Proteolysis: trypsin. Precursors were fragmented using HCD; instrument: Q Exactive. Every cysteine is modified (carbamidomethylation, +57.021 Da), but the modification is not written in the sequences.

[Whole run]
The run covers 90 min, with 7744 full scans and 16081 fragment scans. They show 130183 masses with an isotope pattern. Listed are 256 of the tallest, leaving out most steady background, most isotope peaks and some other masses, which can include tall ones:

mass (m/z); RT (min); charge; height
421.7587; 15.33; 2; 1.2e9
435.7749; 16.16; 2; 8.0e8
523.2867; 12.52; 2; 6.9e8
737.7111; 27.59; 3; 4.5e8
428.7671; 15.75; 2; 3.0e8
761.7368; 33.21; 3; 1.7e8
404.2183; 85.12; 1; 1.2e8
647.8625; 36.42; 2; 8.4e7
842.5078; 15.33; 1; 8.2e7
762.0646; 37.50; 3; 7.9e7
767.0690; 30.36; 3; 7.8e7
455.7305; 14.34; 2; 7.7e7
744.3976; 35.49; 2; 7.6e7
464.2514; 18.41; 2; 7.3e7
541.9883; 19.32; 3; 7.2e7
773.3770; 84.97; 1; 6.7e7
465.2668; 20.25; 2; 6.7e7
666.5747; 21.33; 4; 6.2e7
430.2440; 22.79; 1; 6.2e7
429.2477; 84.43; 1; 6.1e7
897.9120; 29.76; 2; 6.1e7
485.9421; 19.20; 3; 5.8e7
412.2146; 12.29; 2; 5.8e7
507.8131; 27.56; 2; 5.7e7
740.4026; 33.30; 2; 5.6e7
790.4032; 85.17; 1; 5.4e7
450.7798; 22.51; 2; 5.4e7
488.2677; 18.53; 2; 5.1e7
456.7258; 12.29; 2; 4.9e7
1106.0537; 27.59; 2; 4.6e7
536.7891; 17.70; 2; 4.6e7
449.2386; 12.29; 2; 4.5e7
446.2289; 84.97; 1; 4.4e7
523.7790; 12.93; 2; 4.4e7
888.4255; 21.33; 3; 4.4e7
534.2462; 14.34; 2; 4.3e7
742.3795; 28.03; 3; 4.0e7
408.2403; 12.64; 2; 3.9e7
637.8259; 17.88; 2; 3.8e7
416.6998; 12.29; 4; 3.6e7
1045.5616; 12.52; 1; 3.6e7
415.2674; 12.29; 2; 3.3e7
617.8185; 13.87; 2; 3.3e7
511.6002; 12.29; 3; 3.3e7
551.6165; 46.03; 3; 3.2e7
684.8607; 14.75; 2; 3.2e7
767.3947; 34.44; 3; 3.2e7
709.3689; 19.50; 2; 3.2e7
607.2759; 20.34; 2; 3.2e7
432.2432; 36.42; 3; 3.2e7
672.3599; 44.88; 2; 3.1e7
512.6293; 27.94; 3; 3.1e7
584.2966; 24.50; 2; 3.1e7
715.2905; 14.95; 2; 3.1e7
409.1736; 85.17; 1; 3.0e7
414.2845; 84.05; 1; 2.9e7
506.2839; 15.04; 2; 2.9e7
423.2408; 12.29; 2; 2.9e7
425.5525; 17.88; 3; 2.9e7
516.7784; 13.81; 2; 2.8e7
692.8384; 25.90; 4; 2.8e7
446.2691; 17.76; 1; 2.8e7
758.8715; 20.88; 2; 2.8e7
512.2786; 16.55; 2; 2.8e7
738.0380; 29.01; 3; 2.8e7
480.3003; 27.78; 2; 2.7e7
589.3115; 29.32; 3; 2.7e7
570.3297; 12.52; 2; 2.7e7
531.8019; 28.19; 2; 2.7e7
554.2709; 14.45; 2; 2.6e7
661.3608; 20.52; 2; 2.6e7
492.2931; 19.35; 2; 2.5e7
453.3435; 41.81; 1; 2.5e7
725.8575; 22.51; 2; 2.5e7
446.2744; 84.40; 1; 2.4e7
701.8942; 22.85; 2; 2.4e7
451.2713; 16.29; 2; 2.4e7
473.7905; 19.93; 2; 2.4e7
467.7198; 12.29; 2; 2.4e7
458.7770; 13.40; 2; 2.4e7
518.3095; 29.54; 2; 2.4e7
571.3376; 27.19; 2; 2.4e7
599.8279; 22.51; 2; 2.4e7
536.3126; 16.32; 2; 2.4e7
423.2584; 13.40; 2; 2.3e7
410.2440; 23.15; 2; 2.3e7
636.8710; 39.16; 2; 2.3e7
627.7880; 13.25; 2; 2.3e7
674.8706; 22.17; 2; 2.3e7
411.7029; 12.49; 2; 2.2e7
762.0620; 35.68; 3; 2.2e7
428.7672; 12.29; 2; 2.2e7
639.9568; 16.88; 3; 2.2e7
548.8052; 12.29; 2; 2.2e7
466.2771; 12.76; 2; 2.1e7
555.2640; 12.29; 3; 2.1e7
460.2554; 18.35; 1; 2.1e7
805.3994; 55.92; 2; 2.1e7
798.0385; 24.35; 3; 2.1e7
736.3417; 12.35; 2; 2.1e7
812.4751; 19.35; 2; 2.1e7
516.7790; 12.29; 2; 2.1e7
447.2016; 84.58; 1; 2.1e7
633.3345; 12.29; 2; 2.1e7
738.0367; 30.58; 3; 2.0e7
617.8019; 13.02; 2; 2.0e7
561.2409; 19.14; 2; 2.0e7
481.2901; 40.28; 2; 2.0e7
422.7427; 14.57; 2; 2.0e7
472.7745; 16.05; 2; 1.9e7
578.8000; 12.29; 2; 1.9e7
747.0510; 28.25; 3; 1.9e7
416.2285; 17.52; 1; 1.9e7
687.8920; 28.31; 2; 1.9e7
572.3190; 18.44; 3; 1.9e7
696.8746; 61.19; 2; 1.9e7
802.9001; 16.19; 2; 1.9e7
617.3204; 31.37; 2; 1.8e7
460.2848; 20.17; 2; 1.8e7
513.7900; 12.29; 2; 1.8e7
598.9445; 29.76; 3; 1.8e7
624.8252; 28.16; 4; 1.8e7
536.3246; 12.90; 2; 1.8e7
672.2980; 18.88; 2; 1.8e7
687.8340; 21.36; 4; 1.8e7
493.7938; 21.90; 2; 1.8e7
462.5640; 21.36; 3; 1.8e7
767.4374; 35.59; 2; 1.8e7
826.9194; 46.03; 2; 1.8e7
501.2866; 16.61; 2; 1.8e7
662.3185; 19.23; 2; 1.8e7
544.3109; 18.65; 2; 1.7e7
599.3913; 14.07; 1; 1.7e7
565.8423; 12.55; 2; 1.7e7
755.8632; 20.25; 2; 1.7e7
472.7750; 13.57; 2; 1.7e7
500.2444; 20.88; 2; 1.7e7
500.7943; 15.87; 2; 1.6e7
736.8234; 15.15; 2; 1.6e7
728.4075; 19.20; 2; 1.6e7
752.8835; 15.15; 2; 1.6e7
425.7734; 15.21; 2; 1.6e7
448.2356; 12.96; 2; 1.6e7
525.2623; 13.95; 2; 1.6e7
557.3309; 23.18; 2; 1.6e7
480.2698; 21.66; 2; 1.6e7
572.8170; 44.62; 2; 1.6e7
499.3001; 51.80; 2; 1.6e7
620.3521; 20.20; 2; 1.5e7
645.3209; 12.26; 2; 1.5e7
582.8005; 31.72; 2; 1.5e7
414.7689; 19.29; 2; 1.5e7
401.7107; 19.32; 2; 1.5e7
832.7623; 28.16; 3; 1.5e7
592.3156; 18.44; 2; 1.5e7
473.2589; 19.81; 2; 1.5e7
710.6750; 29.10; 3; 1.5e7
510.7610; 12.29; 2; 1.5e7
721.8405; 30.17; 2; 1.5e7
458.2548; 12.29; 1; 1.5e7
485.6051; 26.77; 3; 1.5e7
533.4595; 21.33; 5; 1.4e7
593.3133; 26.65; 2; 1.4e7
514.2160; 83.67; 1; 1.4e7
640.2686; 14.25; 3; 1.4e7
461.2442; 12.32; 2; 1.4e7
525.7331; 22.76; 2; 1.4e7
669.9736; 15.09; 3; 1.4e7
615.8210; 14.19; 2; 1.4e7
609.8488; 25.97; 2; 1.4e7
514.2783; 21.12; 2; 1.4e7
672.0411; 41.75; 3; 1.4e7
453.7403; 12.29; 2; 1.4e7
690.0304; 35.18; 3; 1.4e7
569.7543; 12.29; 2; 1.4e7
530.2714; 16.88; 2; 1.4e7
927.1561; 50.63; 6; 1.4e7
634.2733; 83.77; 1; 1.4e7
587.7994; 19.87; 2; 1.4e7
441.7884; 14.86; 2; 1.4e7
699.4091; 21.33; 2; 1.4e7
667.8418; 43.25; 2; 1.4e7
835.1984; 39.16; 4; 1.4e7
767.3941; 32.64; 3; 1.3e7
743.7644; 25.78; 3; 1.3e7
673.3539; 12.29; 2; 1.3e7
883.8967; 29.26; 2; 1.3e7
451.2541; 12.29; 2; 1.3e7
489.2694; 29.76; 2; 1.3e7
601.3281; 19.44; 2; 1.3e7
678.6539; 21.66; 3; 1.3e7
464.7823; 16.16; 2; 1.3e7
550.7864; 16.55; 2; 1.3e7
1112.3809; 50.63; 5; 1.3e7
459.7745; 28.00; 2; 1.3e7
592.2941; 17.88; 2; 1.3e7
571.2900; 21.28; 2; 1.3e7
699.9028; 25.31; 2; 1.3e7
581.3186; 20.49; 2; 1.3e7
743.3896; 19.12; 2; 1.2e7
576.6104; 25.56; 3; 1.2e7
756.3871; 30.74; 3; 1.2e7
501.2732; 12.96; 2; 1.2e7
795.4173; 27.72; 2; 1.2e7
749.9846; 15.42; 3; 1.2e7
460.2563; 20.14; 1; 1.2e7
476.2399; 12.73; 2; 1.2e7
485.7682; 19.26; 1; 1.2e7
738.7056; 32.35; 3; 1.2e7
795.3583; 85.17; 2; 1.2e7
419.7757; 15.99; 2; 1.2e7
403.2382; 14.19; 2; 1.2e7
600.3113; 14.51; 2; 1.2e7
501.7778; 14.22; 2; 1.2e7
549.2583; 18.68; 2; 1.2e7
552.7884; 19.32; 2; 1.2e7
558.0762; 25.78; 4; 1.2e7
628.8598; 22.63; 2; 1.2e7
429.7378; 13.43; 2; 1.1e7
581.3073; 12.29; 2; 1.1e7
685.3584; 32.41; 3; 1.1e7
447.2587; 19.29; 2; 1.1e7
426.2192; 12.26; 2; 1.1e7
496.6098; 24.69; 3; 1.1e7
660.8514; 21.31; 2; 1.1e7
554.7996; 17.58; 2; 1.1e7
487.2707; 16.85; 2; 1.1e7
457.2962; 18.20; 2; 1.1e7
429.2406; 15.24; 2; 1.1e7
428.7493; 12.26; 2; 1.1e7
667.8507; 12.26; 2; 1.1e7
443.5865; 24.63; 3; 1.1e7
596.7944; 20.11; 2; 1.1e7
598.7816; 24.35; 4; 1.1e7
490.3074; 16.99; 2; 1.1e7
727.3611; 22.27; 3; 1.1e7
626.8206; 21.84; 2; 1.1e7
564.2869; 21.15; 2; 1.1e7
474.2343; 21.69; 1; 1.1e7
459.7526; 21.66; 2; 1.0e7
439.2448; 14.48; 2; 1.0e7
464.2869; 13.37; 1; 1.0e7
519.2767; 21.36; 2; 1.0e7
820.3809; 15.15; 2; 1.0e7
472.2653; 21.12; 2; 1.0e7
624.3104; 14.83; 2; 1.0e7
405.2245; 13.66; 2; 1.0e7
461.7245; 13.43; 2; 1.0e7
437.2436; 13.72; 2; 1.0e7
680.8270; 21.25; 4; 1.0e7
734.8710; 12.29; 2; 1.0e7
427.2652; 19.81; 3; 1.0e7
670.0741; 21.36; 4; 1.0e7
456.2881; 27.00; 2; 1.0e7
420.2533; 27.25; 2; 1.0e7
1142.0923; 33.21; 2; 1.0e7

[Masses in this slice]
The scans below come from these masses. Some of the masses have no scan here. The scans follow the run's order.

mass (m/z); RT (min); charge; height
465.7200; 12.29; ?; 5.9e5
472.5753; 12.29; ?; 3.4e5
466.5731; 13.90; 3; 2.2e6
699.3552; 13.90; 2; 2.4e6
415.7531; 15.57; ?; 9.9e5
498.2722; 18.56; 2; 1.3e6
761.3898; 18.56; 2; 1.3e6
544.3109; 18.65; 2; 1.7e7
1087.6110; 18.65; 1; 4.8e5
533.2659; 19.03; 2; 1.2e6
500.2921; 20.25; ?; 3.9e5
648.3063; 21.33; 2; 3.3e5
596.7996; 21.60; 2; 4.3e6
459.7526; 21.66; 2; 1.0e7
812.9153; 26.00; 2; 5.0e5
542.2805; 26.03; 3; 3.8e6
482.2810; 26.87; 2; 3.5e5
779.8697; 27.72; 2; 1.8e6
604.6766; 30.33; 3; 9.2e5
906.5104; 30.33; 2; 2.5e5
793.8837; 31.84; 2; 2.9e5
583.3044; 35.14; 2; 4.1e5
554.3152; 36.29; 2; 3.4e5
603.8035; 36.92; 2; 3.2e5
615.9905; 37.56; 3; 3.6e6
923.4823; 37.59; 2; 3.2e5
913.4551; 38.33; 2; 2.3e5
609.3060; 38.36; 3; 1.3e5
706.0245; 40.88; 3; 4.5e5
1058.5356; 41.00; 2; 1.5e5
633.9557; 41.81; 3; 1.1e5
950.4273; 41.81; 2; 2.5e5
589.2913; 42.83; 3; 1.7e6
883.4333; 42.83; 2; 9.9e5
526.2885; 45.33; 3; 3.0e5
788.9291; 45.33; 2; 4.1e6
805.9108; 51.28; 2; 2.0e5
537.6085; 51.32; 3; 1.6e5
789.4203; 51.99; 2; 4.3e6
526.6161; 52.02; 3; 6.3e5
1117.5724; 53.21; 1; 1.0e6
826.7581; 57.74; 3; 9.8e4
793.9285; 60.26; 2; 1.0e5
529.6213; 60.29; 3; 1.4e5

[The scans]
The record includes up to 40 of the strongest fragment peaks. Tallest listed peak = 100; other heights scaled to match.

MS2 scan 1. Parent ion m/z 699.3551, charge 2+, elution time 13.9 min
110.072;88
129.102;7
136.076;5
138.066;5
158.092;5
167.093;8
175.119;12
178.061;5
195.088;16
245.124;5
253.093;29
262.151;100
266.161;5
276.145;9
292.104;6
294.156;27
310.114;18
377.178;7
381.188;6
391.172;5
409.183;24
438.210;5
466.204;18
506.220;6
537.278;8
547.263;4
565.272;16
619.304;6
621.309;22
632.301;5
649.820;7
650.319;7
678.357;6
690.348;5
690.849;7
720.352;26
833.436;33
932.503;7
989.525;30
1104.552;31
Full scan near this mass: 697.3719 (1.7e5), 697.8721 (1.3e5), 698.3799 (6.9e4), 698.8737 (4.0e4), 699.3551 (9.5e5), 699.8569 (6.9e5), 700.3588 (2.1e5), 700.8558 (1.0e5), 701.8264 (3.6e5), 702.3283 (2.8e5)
Suggested sequence: VGHDGVITIEDSR - secure, 99%
Fragment ions: immonium H = 110.072, a2 = 129.102, y1-NH3 = 158.092, internal GH-CO = 167.093, y1 = 175.119, internal GH = 195.088, y2-NH3 = 245.124, internal HD = 253.093, y2 = 262.151, a3 = 266.161, b3-H2O = 276.145, b3 = 294.156, internal GHD = 310.114, y3 = 377.178, a4 = 381.188, b4-H2O = 391.172, b4 = 409.183, a5 = 438.210, b5 = 466.204, y4 = 506.220, a6 = 537.278, b6-H2O = 547.263, b6 = 565.272, y5 = 619.304, y11++ = 621.309, y12++ = 649.820, y12++ 13C = 650.319, b7 = 678.357, precursor-H2O++ = 690.348, precursor-H2O++ 13C = 690.849, y6 = 720.352, y7 = 833.436, y8 = 932.503, y9 = 989.525, y10 = 1104.552

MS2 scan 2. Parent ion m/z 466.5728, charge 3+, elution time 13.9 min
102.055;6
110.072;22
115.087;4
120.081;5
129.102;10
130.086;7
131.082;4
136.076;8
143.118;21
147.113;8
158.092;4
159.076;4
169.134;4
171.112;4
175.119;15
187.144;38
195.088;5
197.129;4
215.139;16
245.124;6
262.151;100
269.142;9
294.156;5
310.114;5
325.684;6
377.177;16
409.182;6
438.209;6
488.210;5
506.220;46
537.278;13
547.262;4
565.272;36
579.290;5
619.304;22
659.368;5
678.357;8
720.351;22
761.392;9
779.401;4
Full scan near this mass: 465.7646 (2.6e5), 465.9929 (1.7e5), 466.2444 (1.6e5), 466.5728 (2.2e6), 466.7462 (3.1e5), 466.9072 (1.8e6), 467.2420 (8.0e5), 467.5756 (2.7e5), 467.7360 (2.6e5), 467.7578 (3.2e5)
The same neutral mass as scan 1, at another charge and at about the same time. Recurring here: that scan's b6, b7, y1, y2, y3, y4, y5 and y6.
Suggested sequence: VGHDGVITIEDSR - secure, 99%
Fragment ions: immonium E = 102.055, immonium H = 110.072, a2 = 129.102, y1-NH3 = 158.092, y1 = 175.119, internal IT-CO = 187.144, internal GH = 195.088, internal IT-H2O = 197.129, internal IT = 215.139, y2-NH3 = 245.124, y2 = 262.151, b3 = 294.156, internal GHD = 310.114, y3 = 377.177, b4 = 409.182, y4-H2O = 488.210, y4 = 506.220, a6 = 537.278, b6-H2O = 547.262, b6 = 565.272, y5 = 619.304, b7 = 678.357, y6 = 720.351, b8-H2O = 761.392, b8 = 779.401

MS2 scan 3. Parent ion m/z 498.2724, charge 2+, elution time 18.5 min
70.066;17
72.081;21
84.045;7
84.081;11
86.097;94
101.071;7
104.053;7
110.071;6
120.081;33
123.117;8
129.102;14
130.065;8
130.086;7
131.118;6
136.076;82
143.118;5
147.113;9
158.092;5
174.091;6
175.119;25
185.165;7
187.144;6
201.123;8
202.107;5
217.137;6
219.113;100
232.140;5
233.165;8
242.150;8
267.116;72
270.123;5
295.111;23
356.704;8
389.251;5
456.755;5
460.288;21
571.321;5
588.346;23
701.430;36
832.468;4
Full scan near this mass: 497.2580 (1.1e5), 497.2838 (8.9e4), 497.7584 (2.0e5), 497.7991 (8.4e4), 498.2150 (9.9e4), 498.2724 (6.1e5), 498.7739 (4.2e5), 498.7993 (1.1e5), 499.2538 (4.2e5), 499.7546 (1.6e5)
Suggested sequence: YMLQATIR - secure, 99%
Fragment ions: immonium Q-NH3 = 84.045, immonium L/I = 86.097, immonium Q = 101.071, immonium M = 104.053, immonium Y = 136.076, y1-NH3 = 158.092, y1 = 175.119, internal LQ = 242.150, a2 = 267.116, b2 = 295.111, y3 = 389.251, y4 = 460.288, y5-NH3 = 571.321, y5 = 588.346, y6 = 701.430, y7 = 832.468

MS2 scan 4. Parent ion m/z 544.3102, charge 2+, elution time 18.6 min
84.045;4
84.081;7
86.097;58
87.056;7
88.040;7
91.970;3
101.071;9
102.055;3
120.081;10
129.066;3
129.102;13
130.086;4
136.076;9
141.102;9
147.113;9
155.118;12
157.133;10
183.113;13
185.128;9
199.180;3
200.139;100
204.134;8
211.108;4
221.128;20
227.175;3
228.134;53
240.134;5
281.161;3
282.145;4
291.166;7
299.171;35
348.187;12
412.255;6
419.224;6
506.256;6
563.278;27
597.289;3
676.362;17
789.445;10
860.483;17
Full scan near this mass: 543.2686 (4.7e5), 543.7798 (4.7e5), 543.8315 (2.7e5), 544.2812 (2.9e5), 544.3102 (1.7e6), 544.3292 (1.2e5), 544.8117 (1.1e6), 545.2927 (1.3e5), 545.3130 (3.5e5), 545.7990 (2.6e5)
Suggested sequence: NIALLGSAGSGK - secure, 99%
Fragment ions: immonium K-NH3 = 84.081, immonium L/I = 86.097, a1 = 87.056, internal AG-CO = 101.071, internal AG = 129.066, y1-H2O = 129.102, y1-NH3 = 130.086, y1 = 147.113, internal IA-CO = 157.133, internal IA = 185.128, internal LL-CO = 199.180, a2 = 200.139, y2 = 204.134, b2-NH3 = 211.108, internal LL = 227.175, b2 = 228.134, b3-H2O = 281.161, y7++ = 282.145, y3 = 291.166, b3 = 299.171, y4 = 348.187, b4 = 412.255, y5 = 419.224, y6 = 506.256, y7 = 563.278, y8 = 676.362, y9 = 789.445, y10 = 860.483

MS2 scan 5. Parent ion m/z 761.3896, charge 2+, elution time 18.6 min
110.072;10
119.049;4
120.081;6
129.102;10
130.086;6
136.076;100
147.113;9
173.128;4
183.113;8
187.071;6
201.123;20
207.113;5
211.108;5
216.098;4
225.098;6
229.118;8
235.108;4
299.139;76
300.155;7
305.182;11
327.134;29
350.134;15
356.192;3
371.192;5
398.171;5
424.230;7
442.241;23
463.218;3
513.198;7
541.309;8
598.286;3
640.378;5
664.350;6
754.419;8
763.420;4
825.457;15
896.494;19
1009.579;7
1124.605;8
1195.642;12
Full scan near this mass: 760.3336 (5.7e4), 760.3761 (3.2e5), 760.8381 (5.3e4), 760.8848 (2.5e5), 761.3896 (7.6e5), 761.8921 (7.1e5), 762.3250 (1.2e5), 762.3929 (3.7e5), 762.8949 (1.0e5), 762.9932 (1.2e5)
Suggested sequence: YYADLAANVVHSAK - secure, 99%
Fragment ions: immonium H = 110.072, y1-H2O = 129.102, y1-NH3 = 130.086, immonium Y = 136.076, y1 = 147.113, internal AD = 187.071, y2-NH3 = 201.123, internal YA-CO = 207.113, internal HS = 225.098, internal DL = 229.118, internal YA = 235.108, a2 = 299.139, internal ADL = 300.155, y3 = 305.182, b2 = 327.134, internal YAD = 350.134, internal AANV = 356.192, internal ADLA = 371.192, b3 = 398.171, y4-H2O = 424.230, y4 = 442.241, internal YADL = 463.218, b4 = 513.198, y5 = 541.309, y6 = 640.378, y7 = 754.419, y8 = 825.457, y9 = 896.494, y10 = 1009.579, y11 = 1124.605, y12 = 1195.642

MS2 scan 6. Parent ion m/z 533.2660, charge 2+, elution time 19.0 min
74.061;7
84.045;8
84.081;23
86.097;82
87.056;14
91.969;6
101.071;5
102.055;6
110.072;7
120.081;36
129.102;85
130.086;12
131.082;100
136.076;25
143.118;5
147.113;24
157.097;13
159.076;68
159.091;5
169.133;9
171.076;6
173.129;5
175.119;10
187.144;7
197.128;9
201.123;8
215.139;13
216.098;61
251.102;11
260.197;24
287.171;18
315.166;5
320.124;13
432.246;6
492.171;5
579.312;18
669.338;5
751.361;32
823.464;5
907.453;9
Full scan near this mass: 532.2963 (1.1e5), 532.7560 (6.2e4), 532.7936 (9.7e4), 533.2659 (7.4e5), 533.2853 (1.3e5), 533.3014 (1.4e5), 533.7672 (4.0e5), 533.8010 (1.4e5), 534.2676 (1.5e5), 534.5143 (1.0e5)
Suggested sequence: SAGVGDFGDLK - secure, 99%
Fragment ions: immonium K-NH3 = 84.081, immonium L/I = 86.097, immonium F = 120.081, y1-H2O = 129.102, y1-NH3 = 130.086, a2 = 131.082, y1 = 147.113, internal GV = 157.097, b2 = 159.076, b3 = 216.098, y2 = 260.197, a4 = 287.171, b4 = 315.166, internal GDF = 320.124, y4 = 432.246, y5 = 579.312, y7 = 751.361, y9 = 907.453

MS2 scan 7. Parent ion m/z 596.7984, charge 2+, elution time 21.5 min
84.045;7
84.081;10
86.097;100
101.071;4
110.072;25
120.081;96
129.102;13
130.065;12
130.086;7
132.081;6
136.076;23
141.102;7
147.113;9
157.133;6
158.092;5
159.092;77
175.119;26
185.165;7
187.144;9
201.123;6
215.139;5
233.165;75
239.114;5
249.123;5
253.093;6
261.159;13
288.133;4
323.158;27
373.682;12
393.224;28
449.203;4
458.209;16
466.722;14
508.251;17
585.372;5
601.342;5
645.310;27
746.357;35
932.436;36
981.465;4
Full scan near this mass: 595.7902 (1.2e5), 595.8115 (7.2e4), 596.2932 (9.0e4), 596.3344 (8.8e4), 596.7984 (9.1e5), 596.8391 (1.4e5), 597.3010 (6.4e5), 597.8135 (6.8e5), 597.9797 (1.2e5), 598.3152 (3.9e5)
Suggested sequence: FIWTHDAFR - secure, 99%
Fragment ions: immonium L/I = 86.097, immonium H = 110.072, immonium F = 120.081, y1-NH3 = 158.092, immonium W = 159.092, y1 = 175.119, a2 = 233.165, internal TH = 239.114, internal HD = 253.093, b2 = 261.159, internal WT = 288.133, y5++ = 323.158, y6++ = 373.682, y3 = 393.224, y7-NH3++ = 458.209, y7++ = 466.722, y4 = 508.251, y5 = 645.310, y6 = 746.357, y7 = 932.436

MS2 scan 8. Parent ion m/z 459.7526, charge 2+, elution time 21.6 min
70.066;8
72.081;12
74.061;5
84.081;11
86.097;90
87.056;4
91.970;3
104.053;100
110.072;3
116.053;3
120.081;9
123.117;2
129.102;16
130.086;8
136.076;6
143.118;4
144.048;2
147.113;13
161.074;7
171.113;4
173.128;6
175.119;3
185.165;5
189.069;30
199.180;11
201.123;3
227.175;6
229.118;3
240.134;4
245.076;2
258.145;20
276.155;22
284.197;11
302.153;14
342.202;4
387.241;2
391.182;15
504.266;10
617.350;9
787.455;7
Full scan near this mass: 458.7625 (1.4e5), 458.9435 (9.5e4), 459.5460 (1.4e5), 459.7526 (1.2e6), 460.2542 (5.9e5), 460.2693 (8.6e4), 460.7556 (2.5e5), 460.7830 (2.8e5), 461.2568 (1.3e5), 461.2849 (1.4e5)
Suggested sequence: MGLLIDEK - secure, 99%
Fragment ions: immonium K-NH3 = 84.081, immonium L/I = 86.097, immonium M = 104.053, y1-H2O = 129.102, y1-NH3 = 130.086, internal GL-CO = 143.118, y1 = 147.113, a2 = 161.074, internal GL = 171.113, b2 = 189.069, internal LL-CO = 199.180, internal ID-CO = 201.123, internal LL = 227.175, internal ID = 229.118, internal DE = 245.076, y2-H2O = 258.145, y2 = 276.155, internal GLL = 284.197, b3 = 302.153, internal LID = 342.202, y3 = 391.182, y4 = 504.266, y5 = 617.350, y7 = 787.455

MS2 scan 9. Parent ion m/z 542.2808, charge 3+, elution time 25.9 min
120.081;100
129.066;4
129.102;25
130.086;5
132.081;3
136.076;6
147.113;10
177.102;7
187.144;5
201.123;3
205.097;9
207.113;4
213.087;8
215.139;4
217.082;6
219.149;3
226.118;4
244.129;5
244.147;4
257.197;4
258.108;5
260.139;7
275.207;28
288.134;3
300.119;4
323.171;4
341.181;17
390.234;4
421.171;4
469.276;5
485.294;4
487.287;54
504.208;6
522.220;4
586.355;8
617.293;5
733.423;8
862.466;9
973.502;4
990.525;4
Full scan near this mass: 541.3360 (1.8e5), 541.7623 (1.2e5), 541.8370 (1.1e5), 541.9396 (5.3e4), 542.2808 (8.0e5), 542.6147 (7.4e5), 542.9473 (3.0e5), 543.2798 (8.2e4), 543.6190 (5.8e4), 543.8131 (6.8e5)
Suggested sequence: FGTDTLQEFVPDKK - secure, 99%
Fragment ions: immonium F = 120.081, y1-H2O = 129.102, y1-NH3 = 130.086, y1 = 147.113, a2 = 177.102, internal TL-CO = 187.144, b2 = 205.097, internal PD = 213.087, internal TL = 215.139, internal TD = 217.082, internal DK = 244.129, y4++ = 244.147, y2-H2O = 257.197, internal QE = 258.108, y2 = 275.207, b3-H2O = 288.134, internal PDK = 341.181, y3 = 390.234, b4 = 421.171, y4-H2O = 469.276, y4 = 487.287, b5-H2O = 504.208, b5 = 522.220, y5 = 586.355, b6-H2O = 617.293, y6 = 733.423, y7 = 862.466, y8-NH3 = 973.502, y8 = 990.525

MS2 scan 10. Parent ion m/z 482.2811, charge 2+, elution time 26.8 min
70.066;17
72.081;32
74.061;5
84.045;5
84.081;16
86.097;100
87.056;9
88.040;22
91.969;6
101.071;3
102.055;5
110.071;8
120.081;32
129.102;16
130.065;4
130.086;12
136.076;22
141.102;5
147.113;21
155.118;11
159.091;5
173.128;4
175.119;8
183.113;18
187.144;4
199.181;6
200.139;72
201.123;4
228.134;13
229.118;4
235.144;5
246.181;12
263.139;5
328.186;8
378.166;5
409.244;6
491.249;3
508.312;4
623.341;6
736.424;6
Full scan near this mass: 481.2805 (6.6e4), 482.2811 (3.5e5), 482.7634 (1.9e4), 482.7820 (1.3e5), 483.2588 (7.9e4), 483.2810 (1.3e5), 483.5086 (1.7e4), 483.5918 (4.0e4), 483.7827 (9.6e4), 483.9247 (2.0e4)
Suggested sequence: NLLDVYVK - secure, 98%
Fragment ions: immonium V = 72.081, immonium K-NH3 = 84.081, immonium L/I = 86.097, a1 = 87.056, immonium D = 88.040, y1-H2O = 129.102, y1-NH3 = 130.086, immonium Y = 136.076, y1 = 147.113, a2 = 200.139, internal LD-CO = 201.123, b2 = 228.134, internal LD = 229.118, internal VY-CO = 235.144, y2 = 246.181, internal VY = 263.139, internal LDV = 328.186, internal DVY = 378.166, y3 = 409.244, internal LDVY = 491.249, y4 = 508.312, y5 = 623.341, y6 = 736.424

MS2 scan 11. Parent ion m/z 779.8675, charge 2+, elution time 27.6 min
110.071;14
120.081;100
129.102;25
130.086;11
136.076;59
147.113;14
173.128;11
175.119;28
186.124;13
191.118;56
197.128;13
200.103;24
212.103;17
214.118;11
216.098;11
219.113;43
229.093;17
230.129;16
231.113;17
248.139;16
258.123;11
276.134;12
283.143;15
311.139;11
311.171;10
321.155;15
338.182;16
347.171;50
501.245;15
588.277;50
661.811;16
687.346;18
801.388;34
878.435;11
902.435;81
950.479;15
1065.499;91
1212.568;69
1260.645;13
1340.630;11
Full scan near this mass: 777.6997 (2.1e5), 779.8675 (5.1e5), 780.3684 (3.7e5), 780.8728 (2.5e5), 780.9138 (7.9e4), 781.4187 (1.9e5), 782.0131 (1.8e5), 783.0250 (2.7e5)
Suggested sequence: FAQFYTNVSYYR - probable, 90%
Fragment ions: immonium F = 120.081, immonium Y = 136.076, y1 = 175.119, internal NV-CO = 186.124, a2 = 191.118, internal AQ = 200.103, internal NV = 214.118, internal TN = 216.098, b2 = 219.113, internal QF-CO = 248.139, internal QF = 276.134, internal FY-CO = 283.143, internal FY = 311.139, y2-NH3 = 321.155, y2 = 338.182, b3 = 347.171, y3 = 501.245, y4 = 588.277, y10-H2O++ = 661.811, y5 = 687.346, y6 = 801.388, y7 = 902.435, y8 = 1065.499, y9 = 1212.568, y10 = 1340.630

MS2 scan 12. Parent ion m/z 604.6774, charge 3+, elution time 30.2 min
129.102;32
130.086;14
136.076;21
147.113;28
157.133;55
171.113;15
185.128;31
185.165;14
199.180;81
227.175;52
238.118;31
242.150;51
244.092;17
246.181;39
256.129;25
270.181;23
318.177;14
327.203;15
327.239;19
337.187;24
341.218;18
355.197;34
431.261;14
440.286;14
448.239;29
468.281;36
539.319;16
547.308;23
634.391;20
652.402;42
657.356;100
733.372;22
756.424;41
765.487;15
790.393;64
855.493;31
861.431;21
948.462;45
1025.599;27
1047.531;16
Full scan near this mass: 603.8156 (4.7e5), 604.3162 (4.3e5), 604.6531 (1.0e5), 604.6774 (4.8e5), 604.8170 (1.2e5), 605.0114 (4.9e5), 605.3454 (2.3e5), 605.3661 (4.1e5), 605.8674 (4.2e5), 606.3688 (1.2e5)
Suggested sequence: IIAPGTVIVSAGGEVSDVK - secure, 99%
Fragment ions: y1-H2O = 129.102, y1-NH3 = 130.086, y1 = 147.113, internal IA-CO = 157.133, internal IA = 185.128, a2 = 199.180, b2 = 227.175, internal PGT-H2O = 238.118, internal GGE = 244.092, y2 = 246.181, internal PGT = 256.129, internal PGTV = 355.197, y4 = 448.239, internal PGTVI = 468.281, y5 = 547.308, b7-H2O = 634.391, b7 = 652.402, y7 = 733.372, b8 = 765.487, y8 = 790.393, y9 = 861.431, y10 = 948.462, y11 = 1047.531

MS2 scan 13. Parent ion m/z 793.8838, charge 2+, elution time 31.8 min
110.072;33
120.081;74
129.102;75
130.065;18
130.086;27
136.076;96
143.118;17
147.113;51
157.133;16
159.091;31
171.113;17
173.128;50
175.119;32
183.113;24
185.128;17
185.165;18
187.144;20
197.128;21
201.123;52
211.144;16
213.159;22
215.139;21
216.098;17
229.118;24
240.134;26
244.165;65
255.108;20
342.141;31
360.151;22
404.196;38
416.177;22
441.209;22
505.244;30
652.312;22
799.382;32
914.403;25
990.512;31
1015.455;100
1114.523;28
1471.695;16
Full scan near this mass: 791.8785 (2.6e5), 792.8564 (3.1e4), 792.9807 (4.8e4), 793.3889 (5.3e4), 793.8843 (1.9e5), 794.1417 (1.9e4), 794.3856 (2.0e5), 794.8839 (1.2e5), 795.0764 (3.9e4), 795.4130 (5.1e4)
Suggested sequence: ISGNTVTDFFTCPK - secure, 99%
Fragment ions: immonium F = 120.081, y1-H2O = 129.102, y1-NH3 = 130.086, y1 = 147.113, a2 = 173.128, b2-H2O = 183.113, b2 = 201.123, internal NT = 216.098, b3-H2O = 240.134, y2 = 244.165, internal SGNT = 360.151, y3 = 404.196, y4 = 505.244, y5 = 652.312, y6 = 799.382, y7 = 914.403, y8 = 1015.455, y9 = 1114.523

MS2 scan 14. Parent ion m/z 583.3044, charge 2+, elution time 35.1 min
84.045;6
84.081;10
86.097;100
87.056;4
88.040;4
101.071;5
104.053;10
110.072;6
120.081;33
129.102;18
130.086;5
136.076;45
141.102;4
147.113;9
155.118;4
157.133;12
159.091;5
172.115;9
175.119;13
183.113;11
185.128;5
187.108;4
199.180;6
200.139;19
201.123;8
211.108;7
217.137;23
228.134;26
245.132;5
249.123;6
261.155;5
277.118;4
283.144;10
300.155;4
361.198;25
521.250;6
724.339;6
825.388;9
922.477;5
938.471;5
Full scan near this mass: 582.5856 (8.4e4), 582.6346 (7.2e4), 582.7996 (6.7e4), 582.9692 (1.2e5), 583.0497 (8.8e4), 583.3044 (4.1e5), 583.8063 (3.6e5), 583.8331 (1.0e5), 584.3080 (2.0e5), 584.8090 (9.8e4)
Suggested sequence: INLTFTDWR - secure, 99%
Fragment ions: immonium L/I = 86.097, immonium N = 87.056, immonium D = 88.040, immonium F = 120.081, immonium W = 159.091, y1 = 175.119, a2 = 200.139, b2-NH3 = 211.108, b2 = 228.134, internal TF = 249.123, y2 = 361.198, y5 = 724.339, y6 = 825.388, y7 = 938.471

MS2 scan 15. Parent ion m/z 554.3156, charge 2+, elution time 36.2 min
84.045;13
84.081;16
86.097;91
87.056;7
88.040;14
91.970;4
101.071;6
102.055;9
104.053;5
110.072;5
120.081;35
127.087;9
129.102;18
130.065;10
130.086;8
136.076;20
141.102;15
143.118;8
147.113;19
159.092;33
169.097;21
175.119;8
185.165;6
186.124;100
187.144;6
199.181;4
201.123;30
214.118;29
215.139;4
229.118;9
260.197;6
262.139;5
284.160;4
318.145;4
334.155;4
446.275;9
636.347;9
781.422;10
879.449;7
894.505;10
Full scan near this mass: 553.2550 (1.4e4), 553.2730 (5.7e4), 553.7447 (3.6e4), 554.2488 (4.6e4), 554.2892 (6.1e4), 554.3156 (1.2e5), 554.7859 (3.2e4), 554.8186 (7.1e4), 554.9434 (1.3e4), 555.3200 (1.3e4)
Suggested sequence: NVISTFWLK - secure, 99%
Fragment ions: immonium K-NH3 = 84.081, immonium L/I = 86.097, a1 = 87.056, immonium F = 120.081, y1-H2O = 129.102, y1-NH3 = 130.086, y1 = 147.113, immonium W = 159.092, a2 = 186.124, internal IS = 201.123, b2 = 214.118, y2 = 260.197, internal FW = 334.155, y3 = 446.275, y6 = 781.422, y7 = 894.505

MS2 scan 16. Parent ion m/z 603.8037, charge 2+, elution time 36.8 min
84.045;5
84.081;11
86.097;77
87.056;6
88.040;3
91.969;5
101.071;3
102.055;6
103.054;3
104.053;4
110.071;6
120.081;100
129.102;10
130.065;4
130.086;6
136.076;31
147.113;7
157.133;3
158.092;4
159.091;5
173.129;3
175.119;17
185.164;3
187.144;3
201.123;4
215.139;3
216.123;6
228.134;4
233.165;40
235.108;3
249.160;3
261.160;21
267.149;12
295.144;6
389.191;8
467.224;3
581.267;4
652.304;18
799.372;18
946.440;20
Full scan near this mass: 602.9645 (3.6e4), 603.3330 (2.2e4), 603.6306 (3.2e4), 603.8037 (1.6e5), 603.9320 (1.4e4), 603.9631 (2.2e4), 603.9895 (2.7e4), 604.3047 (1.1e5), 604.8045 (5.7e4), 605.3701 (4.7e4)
Suggested sequence: LFFFANYER - secure, 99%
Fragment ions: immonium E-H2O = 84.045, immonium L/I = 86.097, immonium N = 87.056, immonium E = 102.055, immonium F = 120.081, immonium Y = 136.076, y1-NH3 = 158.092, y1 = 175.119, a2 = 233.165, b2 = 261.160, internal FF-CO = 267.149, internal FF = 295.144, y3 = 467.224, y4 = 581.267, y5 = 652.304, y6 = 799.372, y7 = 946.440

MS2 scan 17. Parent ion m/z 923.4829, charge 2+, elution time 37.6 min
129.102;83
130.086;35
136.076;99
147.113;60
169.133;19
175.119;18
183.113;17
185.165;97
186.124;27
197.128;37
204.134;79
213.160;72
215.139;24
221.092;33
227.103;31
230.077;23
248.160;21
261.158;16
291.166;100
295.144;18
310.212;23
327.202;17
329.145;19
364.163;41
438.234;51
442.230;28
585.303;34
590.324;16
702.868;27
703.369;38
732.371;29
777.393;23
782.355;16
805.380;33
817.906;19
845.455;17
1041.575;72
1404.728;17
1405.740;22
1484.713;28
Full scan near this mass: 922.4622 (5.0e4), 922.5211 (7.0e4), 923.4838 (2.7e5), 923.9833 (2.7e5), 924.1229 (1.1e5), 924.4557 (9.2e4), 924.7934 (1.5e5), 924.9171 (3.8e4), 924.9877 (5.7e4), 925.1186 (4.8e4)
Suggested sequence: IVNDPEHPVLFFFSGK - secure, 99%
Fragment ions: y1-H2O = 129.102, y1-NH3 = 130.086, y1 = 147.113, internal PV-CO = 169.133, a2 = 185.165, y2-H2O = 186.124, internal PV = 197.128, y2 = 204.134, b2 = 213.160, internal PE = 227.103, internal ND = 230.077, internal LF = 261.158, y3 = 291.166, internal FF = 295.144, internal PVL = 310.212, b3 = 327.202, internal VND = 329.145, internal PEH = 364.163, y4 = 438.234, b4 = 442.230, y5 = 585.303, y12++ = 702.868, y12++ 13C = 703.369, y6 = 732.371, a7 = 777.393, b7 = 805.380, y7 = 845.455, y9 = 1041.575, y12 = 1404.728, y12 13C = 1405.740

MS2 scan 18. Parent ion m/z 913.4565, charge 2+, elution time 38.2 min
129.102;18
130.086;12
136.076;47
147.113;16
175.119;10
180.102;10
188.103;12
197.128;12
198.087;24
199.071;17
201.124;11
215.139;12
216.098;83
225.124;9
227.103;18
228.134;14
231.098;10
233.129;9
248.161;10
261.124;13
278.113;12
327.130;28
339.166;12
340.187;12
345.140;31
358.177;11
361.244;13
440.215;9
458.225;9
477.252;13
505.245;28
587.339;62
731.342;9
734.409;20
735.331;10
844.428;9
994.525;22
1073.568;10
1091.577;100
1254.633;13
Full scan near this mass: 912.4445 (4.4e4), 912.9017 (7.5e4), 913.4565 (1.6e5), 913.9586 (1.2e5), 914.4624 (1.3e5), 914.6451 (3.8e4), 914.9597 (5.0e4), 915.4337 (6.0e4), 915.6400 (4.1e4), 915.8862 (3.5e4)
Suggested sequence: NTELNYPPYFPELTK - secure, 99%
Fragment ions: y1-H2O = 129.102, y1-NH3 = 130.086, immonium Y = 136.076, y1 = 147.113, a2 = 188.103, internal LT-H2O = 197.128, b2-H2O = 198.087, b2-NH3 = 199.071, internal LT = 215.139, b2 = 216.098, internal PE = 227.103, internal LN = 228.134, internal TE = 231.098, internal YP-CO = 233.129, y2 = 248.161, internal YP = 261.124, internal NY = 278.113, b3-H2O = 327.130, internal PEL = 340.187, b3 = 345.140, internal YPP = 358.177, y3 = 361.244, b4-H2O = 440.215, b4 = 458.225, internal PPYF = 505.245, y5 = 587.339, internal PPYFPE = 731.342, y6 = 734.409, b6 = 735.331, y8 = 994.525, y9-H2O = 1073.568, y9 = 1091.577, y10 = 1254.633

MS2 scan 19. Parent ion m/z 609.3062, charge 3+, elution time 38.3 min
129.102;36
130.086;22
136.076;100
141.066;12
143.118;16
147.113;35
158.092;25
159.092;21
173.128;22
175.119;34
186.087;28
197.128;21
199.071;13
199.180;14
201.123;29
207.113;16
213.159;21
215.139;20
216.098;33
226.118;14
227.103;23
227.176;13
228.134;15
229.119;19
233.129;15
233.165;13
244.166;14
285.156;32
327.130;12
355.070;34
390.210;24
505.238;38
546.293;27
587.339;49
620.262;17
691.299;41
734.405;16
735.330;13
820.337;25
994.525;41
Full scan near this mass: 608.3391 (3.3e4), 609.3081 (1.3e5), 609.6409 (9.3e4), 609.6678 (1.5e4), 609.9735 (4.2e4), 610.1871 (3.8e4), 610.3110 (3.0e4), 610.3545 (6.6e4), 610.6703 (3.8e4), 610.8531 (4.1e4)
The same neutral mass as scan 18, at another charge and at about the same time. Shared peaks include that scan's b2, b6, y1, y5, y6 and y8.
Suggested sequence: NTELNYPPYFPELTK - probable, 90%
Fragment ions: y1-H2O = 129.102, y1-NH3 = 130.086, immonium Y = 136.076, y1 = 147.113, b2-NH3 = 199.071, b2 = 216.098, b3-H2O = 327.130, y9++ = 546.293, y5 = 587.339, y6 = 734.405, b6 = 735.330, y8 = 994.525

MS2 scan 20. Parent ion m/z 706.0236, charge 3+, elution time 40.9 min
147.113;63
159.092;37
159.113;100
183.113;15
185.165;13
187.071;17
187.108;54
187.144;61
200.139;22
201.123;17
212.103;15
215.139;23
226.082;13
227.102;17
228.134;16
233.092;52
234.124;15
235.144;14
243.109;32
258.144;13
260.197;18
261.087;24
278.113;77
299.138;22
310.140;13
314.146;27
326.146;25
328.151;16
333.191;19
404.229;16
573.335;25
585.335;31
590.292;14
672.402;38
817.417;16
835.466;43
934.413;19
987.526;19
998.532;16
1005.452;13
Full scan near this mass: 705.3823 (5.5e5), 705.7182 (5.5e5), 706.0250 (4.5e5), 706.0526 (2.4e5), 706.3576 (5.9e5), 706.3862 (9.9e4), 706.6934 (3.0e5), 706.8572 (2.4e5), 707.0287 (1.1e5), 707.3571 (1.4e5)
Suggested sequence: LPETYGSADALYYVNQAIK - probable, 90%
Fragment ions: y1 = 147.113, y2 = 260.197, internal PET-H2O = 310.140, internal NQA = 314.146, internal PET = 328.151, y5 = 573.335, y6 = 672.402, y7 = 835.466, b9 = 934.413, y8 = 998.532, b10 = 1005.452

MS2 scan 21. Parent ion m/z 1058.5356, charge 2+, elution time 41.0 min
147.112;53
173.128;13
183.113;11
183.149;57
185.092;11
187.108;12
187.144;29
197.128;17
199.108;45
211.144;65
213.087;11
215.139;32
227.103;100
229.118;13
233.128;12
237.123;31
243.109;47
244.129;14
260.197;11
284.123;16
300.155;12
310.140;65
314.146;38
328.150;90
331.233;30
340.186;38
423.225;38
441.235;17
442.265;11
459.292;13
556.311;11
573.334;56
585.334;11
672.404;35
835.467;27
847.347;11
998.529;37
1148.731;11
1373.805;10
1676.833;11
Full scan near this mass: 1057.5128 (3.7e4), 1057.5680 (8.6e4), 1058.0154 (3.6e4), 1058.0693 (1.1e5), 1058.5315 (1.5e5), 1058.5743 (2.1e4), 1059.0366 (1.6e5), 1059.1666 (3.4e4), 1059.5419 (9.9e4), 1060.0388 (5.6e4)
Same neutral mass as scan 20, in a different charge state and at about the same time. The peaks in common include scan 20's y1, y2, y5, y6, y7 and y8.
Suggested sequence: LPETYGSADALYYVNQAIK - secure, 99%
Fragment ions: y1 = 147.112, a2 = 183.149, internal PE-CO = 199.108, b2 = 211.144, internal PE = 227.103, internal NQ = 243.109, y2 = 260.197, internal DAL = 300.155, internal PET-H2O = 310.140, internal NQA = 314.146, internal PET = 328.150, y3 = 331.233, b3 = 340.186, b4-H2O = 423.225, b4 = 441.235, y4-NH3 = 442.265, y4 = 459.292, y9++ = 556.311, y5 = 573.334, y6 = 672.404, y7 = 835.467, y8 = 998.529

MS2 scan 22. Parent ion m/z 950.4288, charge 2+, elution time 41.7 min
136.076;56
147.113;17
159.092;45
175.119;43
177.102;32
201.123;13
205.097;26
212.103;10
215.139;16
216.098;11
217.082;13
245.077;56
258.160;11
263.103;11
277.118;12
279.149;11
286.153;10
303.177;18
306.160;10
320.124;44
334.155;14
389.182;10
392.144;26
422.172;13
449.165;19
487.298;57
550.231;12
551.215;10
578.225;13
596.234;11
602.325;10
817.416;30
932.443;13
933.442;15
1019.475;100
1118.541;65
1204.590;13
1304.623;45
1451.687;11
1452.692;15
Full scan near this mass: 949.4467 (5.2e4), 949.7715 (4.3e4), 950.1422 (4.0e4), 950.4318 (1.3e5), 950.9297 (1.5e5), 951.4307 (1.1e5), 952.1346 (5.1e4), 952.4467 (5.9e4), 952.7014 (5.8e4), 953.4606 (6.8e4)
Suggested sequence: GFDEFWVSDNTDALQR - secure, 99%
Fragment ions: immonium W = 159.092, y1 = 175.119, a2 = 177.102, b2 = 205.097, internal NT = 216.098, internal TD = 217.082, internal DE = 245.077, internal FD = 263.103, internal EF = 277.118, y2-NH3 = 286.153, y2 = 303.177, internal FW-CO = 306.160, b3 = 320.124, internal FW = 334.155, internal FDE = 392.144, b4 = 449.165, y4 = 487.298, b5-H2O = 578.225, b5 = 596.234, y5 = 602.325, y7 = 817.416, y8 = 932.443, y8 13C = 933.442, y9 = 1019.475, y10 = 1118.541, y11 = 1304.623, y12 = 1451.687, y12 13C = 1452.692

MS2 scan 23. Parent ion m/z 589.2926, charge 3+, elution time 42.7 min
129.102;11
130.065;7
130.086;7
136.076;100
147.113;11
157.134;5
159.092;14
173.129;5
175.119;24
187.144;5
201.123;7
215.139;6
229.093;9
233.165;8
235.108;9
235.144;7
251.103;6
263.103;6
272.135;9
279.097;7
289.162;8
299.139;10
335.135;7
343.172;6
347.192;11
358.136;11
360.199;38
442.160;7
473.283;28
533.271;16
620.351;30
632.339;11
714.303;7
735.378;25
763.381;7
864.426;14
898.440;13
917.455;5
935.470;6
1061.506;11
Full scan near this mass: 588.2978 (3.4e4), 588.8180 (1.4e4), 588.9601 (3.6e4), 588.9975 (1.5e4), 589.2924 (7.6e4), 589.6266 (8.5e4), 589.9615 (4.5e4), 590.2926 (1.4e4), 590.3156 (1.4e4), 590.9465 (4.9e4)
Suggested sequence: ASLGNYVYYDFLANR - secure, 99%
Fragment ions: immonium Y = 136.076, internal SL-CO = 173.129, y1 = 175.119, internal SL = 201.123, internal DF-CO = 235.108, internal YD-CO = 251.103, internal DF = 263.103, y2-NH3 = 272.135, internal YD = 279.097, y2 = 289.162, internal GNY = 335.135, y3-NH3 = 343.172, y3 = 360.199, internal YYD = 442.160, y4 = 473.283, y5 = 620.351, y6 = 735.378, y7 = 898.440, y8 = 1061.506

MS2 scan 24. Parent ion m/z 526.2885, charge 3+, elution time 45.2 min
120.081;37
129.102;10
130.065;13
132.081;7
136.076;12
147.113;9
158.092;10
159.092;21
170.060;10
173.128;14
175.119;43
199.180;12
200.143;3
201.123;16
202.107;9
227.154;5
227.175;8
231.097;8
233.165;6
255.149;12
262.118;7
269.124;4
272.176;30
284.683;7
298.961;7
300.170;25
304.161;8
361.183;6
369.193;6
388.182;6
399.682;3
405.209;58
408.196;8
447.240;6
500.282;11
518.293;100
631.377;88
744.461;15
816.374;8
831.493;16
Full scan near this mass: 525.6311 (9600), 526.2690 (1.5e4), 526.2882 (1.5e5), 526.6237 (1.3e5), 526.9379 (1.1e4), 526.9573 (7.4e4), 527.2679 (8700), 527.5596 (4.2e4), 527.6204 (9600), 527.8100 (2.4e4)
Suggested sequence: WLFNGQSLLLTER - secure, 99%
Fragment ions: immonium F = 120.081, y1-NH3 = 158.092, immonium W = 159.092, internal SL-CO = 173.128, y1 = 175.119, internal LL-CO = 199.180, internal SL = 201.123, internal LL = 227.175, internal TE = 231.097, internal FN = 262.118, a2 = 272.176, b2 = 300.170, y2 = 304.161, y3-NH3 = 388.182, y3 = 405.209, b3 = 447.240, y4-H2O = 500.282, y4 = 518.293, y5 = 631.377, y6 = 744.461, b7-NH3 = 816.374, y7 = 831.493

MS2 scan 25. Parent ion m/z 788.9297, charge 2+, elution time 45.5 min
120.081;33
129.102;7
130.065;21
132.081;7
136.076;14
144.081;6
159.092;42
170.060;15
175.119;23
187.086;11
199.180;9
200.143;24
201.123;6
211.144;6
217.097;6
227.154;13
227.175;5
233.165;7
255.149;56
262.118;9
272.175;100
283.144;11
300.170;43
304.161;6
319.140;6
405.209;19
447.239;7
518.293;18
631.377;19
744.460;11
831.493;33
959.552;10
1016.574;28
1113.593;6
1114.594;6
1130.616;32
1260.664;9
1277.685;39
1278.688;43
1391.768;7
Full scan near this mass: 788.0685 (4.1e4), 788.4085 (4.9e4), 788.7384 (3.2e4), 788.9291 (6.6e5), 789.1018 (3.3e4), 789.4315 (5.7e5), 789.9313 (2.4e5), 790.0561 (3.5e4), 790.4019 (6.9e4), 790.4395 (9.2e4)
The same neutral mass as scan 24, at another charge and at about the same time. Recurring here: scan 24's b3, y1, y2, y3, y4, y5, y6 and y7.
Suggested sequence: WLFNGQSLLLTER - secure, 99%
Fragment ions: immonium F = 120.081, immonium W = 159.092, y1 = 175.119, internal LL-CO = 199.180, internal SL = 201.123, internal LL = 227.175, internal FN = 262.118, a2 = 272.175, b2 = 300.170, y2 = 304.161, internal FNG = 319.140, y3 = 405.209, b3 = 447.239, y4 = 518.293, y5 = 631.377, y6 = 744.460, y7 = 831.493, y8 = 959.552, y9 = 1016.574, y10-NH3 = 1113.593, y10-NH3 13C = 1114.594, y10 = 1130.616, y11-NH3 = 1260.664, y11 = 1277.685, y11 13C = 1278.688

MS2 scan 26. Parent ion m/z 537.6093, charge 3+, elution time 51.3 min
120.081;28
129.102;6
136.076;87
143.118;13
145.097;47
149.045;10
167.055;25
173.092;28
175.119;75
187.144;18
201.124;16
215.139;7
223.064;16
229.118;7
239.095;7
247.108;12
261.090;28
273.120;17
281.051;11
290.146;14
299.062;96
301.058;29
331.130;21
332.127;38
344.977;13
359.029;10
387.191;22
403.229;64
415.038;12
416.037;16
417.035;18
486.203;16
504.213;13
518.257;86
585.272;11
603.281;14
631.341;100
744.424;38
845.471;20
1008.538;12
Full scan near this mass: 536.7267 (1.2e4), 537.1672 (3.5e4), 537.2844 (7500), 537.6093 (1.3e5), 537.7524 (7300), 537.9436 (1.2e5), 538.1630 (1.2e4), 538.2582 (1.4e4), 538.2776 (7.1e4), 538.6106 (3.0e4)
Suggested sequence: TAMEAVYTLLDIDR - secure, 99%
Fragment ions: immonium Y = 136.076, a2 = 145.097, b2 = 173.092, y1 = 175.119, internal TL-CO = 187.144, internal LD-CO = 201.124, internal TL = 215.139, internal LD = 229.118, internal ME = 261.090, y2-NH3 = 273.120, y2 = 290.146, internal AME = 332.127, y3 = 403.229, b5-H2O = 486.203, b5 = 504.213, y4 = 518.257, b6-H2O = 585.272, b6 = 603.281, y5 = 631.341, y6 = 744.424, y7 = 845.471, y8 = 1008.538

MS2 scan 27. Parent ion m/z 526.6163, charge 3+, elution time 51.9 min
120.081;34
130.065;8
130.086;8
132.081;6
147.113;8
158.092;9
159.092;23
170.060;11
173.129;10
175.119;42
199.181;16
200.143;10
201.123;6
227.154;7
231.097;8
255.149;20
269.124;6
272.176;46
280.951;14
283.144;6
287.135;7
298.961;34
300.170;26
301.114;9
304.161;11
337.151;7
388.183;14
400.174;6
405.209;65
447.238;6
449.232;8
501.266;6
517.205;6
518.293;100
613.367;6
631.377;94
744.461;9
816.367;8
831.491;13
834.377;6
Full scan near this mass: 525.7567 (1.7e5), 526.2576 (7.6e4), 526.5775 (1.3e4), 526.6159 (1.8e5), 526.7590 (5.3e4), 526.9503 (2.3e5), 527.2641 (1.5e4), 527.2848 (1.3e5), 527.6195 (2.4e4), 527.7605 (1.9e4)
Relative to scan 25, this peptide measures about 0.98 Da heavier. Shared peaks include scan 25's b3, y1, y2, y3, y4, y5, y6 and y7.
Suggested sequence: WLFN[+0.9840]GQSLLLTER - probable, 95%
Fragment ions: immonium F = 120.081, y1-NH3 = 158.092, immonium W = 159.092, internal SL-CO = 173.129, y1 = 175.119, internal SL = 201.123, internal TE = 231.097, a2 = 272.176, y2-NH3 = 287.135, b2 = 300.170, internal N[+0.9840]GQ = 301.114, y2 = 304.161, y3-NH3 = 388.183, y3 = 405.209, b3 = 447.238, y4-NH3 = 501.266, y4 = 518.293, y5-H2O = 613.367, y5 = 631.377, y6 = 744.461, b7-H2O = 816.367, y7 = 831.491, b7 = 834.377

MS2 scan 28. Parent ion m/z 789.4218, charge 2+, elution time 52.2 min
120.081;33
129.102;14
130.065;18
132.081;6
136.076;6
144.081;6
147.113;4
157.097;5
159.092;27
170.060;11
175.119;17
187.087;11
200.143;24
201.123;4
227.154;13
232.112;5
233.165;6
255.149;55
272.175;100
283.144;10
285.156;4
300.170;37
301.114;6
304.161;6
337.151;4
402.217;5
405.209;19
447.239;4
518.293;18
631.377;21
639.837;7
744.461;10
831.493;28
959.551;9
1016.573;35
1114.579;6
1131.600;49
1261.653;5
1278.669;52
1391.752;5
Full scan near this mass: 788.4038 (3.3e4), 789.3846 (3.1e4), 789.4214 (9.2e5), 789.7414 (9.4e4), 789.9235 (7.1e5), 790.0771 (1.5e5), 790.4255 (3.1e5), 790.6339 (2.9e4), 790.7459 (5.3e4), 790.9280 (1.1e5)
Same neutral mass as scan 27, at another charge and at about the same time. Shared peaks include scan 27's b3, y1, y2, y3, y4, y5, y6 and y7.
Suggested sequence: WLFN[+0.9840]GQSLLLTER - secure, 99%
Fragment ions: immonium F = 120.081, immonium W = 159.092, y1 = 175.119, internal SL = 201.123, a2 = 272.175, b2 = 300.170, internal N[+0.9840]GQ = 301.114, y2 = 304.161, y3 = 405.209, b3 = 447.239, y4 = 518.293, y5 = 631.377, y11++ = 639.837, y6 = 744.461, y7 = 831.493, y8 = 959.551, y9 = 1016.573, y10-NH3 = 1114.579, y10 = 1131.600, y11-NH3 = 1261.653, y11 = 1278.669, y12 = 1391.752

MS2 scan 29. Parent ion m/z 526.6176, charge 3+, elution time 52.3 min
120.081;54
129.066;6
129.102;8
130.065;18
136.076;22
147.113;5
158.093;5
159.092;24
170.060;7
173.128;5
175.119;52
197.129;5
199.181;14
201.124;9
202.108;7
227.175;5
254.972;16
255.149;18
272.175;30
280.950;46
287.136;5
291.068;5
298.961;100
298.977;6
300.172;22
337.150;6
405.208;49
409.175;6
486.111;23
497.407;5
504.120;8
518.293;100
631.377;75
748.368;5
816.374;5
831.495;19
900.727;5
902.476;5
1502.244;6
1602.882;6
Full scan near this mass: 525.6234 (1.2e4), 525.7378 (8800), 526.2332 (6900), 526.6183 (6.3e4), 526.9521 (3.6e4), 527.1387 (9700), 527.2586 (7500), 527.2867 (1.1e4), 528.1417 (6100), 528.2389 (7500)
Same neutral mass as scan 28, at another charge and at about the same time. Shared peaks include that scan's b2, y1, y3, y4, y5 and y7.
Suggested sequence: WLFN[+0.9840]GQSLLLTER - probable, 85% or none of these - outside chance, 15%
Fragment ions: immonium F = 120.081, y1-NH3 = 158.093, immonium W = 159.092, internal SL-CO = 173.128, y1 = 175.119, internal LL-CO = 199.181, internal SL = 201.124, internal LL = 227.175, a2 = 272.175, y2-NH3 = 287.136, b2 = 300.172, y3 = 405.208, y4 = 518.293, y5 = 631.377, b7-H2O = 816.374, y7 = 831.495

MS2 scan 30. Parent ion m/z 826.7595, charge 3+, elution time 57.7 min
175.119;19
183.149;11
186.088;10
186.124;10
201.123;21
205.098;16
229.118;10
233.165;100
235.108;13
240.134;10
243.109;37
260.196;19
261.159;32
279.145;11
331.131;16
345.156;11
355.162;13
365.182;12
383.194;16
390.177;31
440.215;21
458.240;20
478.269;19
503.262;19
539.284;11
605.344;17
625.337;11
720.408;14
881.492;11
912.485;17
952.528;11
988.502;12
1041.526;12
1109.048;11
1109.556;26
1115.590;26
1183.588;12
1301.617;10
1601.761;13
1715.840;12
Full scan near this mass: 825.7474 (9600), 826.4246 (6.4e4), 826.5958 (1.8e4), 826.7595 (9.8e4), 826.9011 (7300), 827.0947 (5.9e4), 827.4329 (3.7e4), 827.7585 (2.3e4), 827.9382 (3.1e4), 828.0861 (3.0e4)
Suggested sequence: IFGGQFIIDGKEMESSLFSMIK at M+1 - probable, 90%
Fragment ions: a2 = 233.165, internal GGQ = 243.109, y2 = 260.196, b2 = 261.159, internal FGGQ = 390.177, y4 = 478.269, b5 = 503.262, y5 = 625.337, y6-H2O = 720.408, y8 = 912.485, y9 = 1041.526, y20++ = 1109.048, y20++ 13C = 1109.556, y11 = 1301.617, y14 = 1601.761

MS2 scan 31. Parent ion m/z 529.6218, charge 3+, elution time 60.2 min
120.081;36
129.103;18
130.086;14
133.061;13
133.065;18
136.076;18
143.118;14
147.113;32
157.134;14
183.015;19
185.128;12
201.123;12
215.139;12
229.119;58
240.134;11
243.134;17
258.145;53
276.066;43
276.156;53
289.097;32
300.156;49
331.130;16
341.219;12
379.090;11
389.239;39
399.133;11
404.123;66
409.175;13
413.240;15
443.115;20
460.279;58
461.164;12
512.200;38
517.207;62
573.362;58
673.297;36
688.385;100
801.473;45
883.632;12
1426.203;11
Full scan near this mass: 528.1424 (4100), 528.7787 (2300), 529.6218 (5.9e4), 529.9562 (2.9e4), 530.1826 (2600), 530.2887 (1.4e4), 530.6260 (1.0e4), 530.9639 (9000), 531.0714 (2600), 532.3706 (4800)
Suggested sequence: DCQLVGLLDLALEK - secure, 99%
Fragment ions: y1-H2O = 129.103, y1-NH3 = 130.086, y1 = 147.113, internal LA-CO = 157.134, internal LA = 185.128, internal LD-CO = 201.123, internal LE-CO = 215.139, internal LD = 229.119, internal LE = 243.134, y2-H2O = 258.145, b2 = 276.066, y2 = 276.156, internal CQ = 289.097, internal DLA = 300.156, internal QLV = 341.219, y3 = 389.239, b3 = 404.123, internal LDLA = 413.240, y4 = 460.279, b4 = 517.207, y5 = 573.362, b6 = 673.297, y6 = 688.385, y7 = 801.473

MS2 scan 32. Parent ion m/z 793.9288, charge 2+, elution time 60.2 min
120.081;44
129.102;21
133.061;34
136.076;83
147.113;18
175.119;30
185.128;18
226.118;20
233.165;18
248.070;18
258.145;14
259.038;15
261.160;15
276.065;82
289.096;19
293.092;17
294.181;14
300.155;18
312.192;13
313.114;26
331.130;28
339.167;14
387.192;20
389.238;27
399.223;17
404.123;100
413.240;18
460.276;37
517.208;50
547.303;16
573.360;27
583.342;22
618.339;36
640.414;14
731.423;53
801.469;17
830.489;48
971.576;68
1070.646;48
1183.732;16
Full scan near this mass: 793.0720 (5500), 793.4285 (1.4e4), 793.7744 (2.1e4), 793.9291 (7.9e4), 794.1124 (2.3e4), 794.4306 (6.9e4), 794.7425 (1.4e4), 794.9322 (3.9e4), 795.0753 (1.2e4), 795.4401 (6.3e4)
Same neutral mass as scan 31, at another charge and at about the same time. Shared peaks include scan 31's b2, b3, b4, y1, y3, y4, y5 and y7.
Suggested sequence: DCQLVGLLDLALEK - secure, 99%
Fragment ions: y1-H2O = 129.102, y1 = 147.113, internal LA = 185.128, a2 = 248.070, y2-H2O = 258.145, b2 = 276.065, internal CQ = 289.096, internal DLA = 300.155, y3 = 389.238, internal GLLD = 399.223, b3 = 404.123, internal LDLA = 413.240, y4 = 460.276, b4 = 517.208, y5 = 573.360, y7 = 801.469, y9 = 971.576, y10 = 1070.646, y11 = 1183.732

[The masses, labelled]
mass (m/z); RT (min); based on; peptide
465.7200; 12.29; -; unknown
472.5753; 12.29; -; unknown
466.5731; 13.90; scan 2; VGHDGVITIEDSR
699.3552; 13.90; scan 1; VGHDGVITIEDSR
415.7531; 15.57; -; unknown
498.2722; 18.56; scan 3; YMLQATIR
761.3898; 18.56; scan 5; YYADLAANVVHSAK
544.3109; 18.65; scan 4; NIALLGSAGSGK
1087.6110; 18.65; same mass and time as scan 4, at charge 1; NIALLGSAGSGK
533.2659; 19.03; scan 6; SAGVGDFGDLK
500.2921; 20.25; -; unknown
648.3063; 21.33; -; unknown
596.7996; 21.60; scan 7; FIWTHDAFR
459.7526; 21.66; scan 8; MGLLIDEK
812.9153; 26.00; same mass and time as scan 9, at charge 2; FGTDTLQEFVPDKK
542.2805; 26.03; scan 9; FGTDTLQEFVPDKK
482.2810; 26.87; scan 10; NLLDVYVK
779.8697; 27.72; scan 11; FAQFYTNVSYYR
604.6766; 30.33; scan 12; IIAPGTVIVSAGGEVSDVK
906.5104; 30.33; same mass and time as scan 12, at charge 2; IIAPGTVIVSAGGEVSDVK
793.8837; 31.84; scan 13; ISGNTVTDFFTCPK
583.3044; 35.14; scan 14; INLTFTDWR
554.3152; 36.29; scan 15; NVISTFWLK
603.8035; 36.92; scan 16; LFFFANYER
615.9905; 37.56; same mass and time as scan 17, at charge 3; IVNDPEHPVLFFFSGK
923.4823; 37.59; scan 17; IVNDPEHPVLFFFSGK
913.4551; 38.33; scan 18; NTELNYPPYFPELTK
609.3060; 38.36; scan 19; NTELNYPPYFPELTK
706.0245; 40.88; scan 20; LPETYGSADALYYVNQAIK
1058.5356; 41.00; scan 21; LPETYGSADALYYVNQAIK
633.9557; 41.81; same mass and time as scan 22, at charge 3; GFDEFWVSDNTDALQR
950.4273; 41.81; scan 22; GFDEFWVSDNTDALQR
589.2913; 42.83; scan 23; ASLGNYVYYDFLANR
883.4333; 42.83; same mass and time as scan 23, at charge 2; ASLGNYVYYDFLANR
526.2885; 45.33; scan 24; WLFNGQSLLLTER
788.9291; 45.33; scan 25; WLFNGQSLLLTER
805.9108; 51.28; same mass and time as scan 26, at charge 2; TAMEAVYTLLDIDR
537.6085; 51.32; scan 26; TAMEAVYTLLDIDR
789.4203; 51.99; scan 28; WLFN[+0.9840]GQSLLLTER
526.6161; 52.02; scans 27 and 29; WLFN[+0.9840]GQSLLLTER
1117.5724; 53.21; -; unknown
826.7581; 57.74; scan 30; IFGGQFIIDGKEMESSLFSMIK at M+1
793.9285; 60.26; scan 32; DCQLVGLLDLALEK
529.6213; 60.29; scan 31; DCQLVGLLDLALEK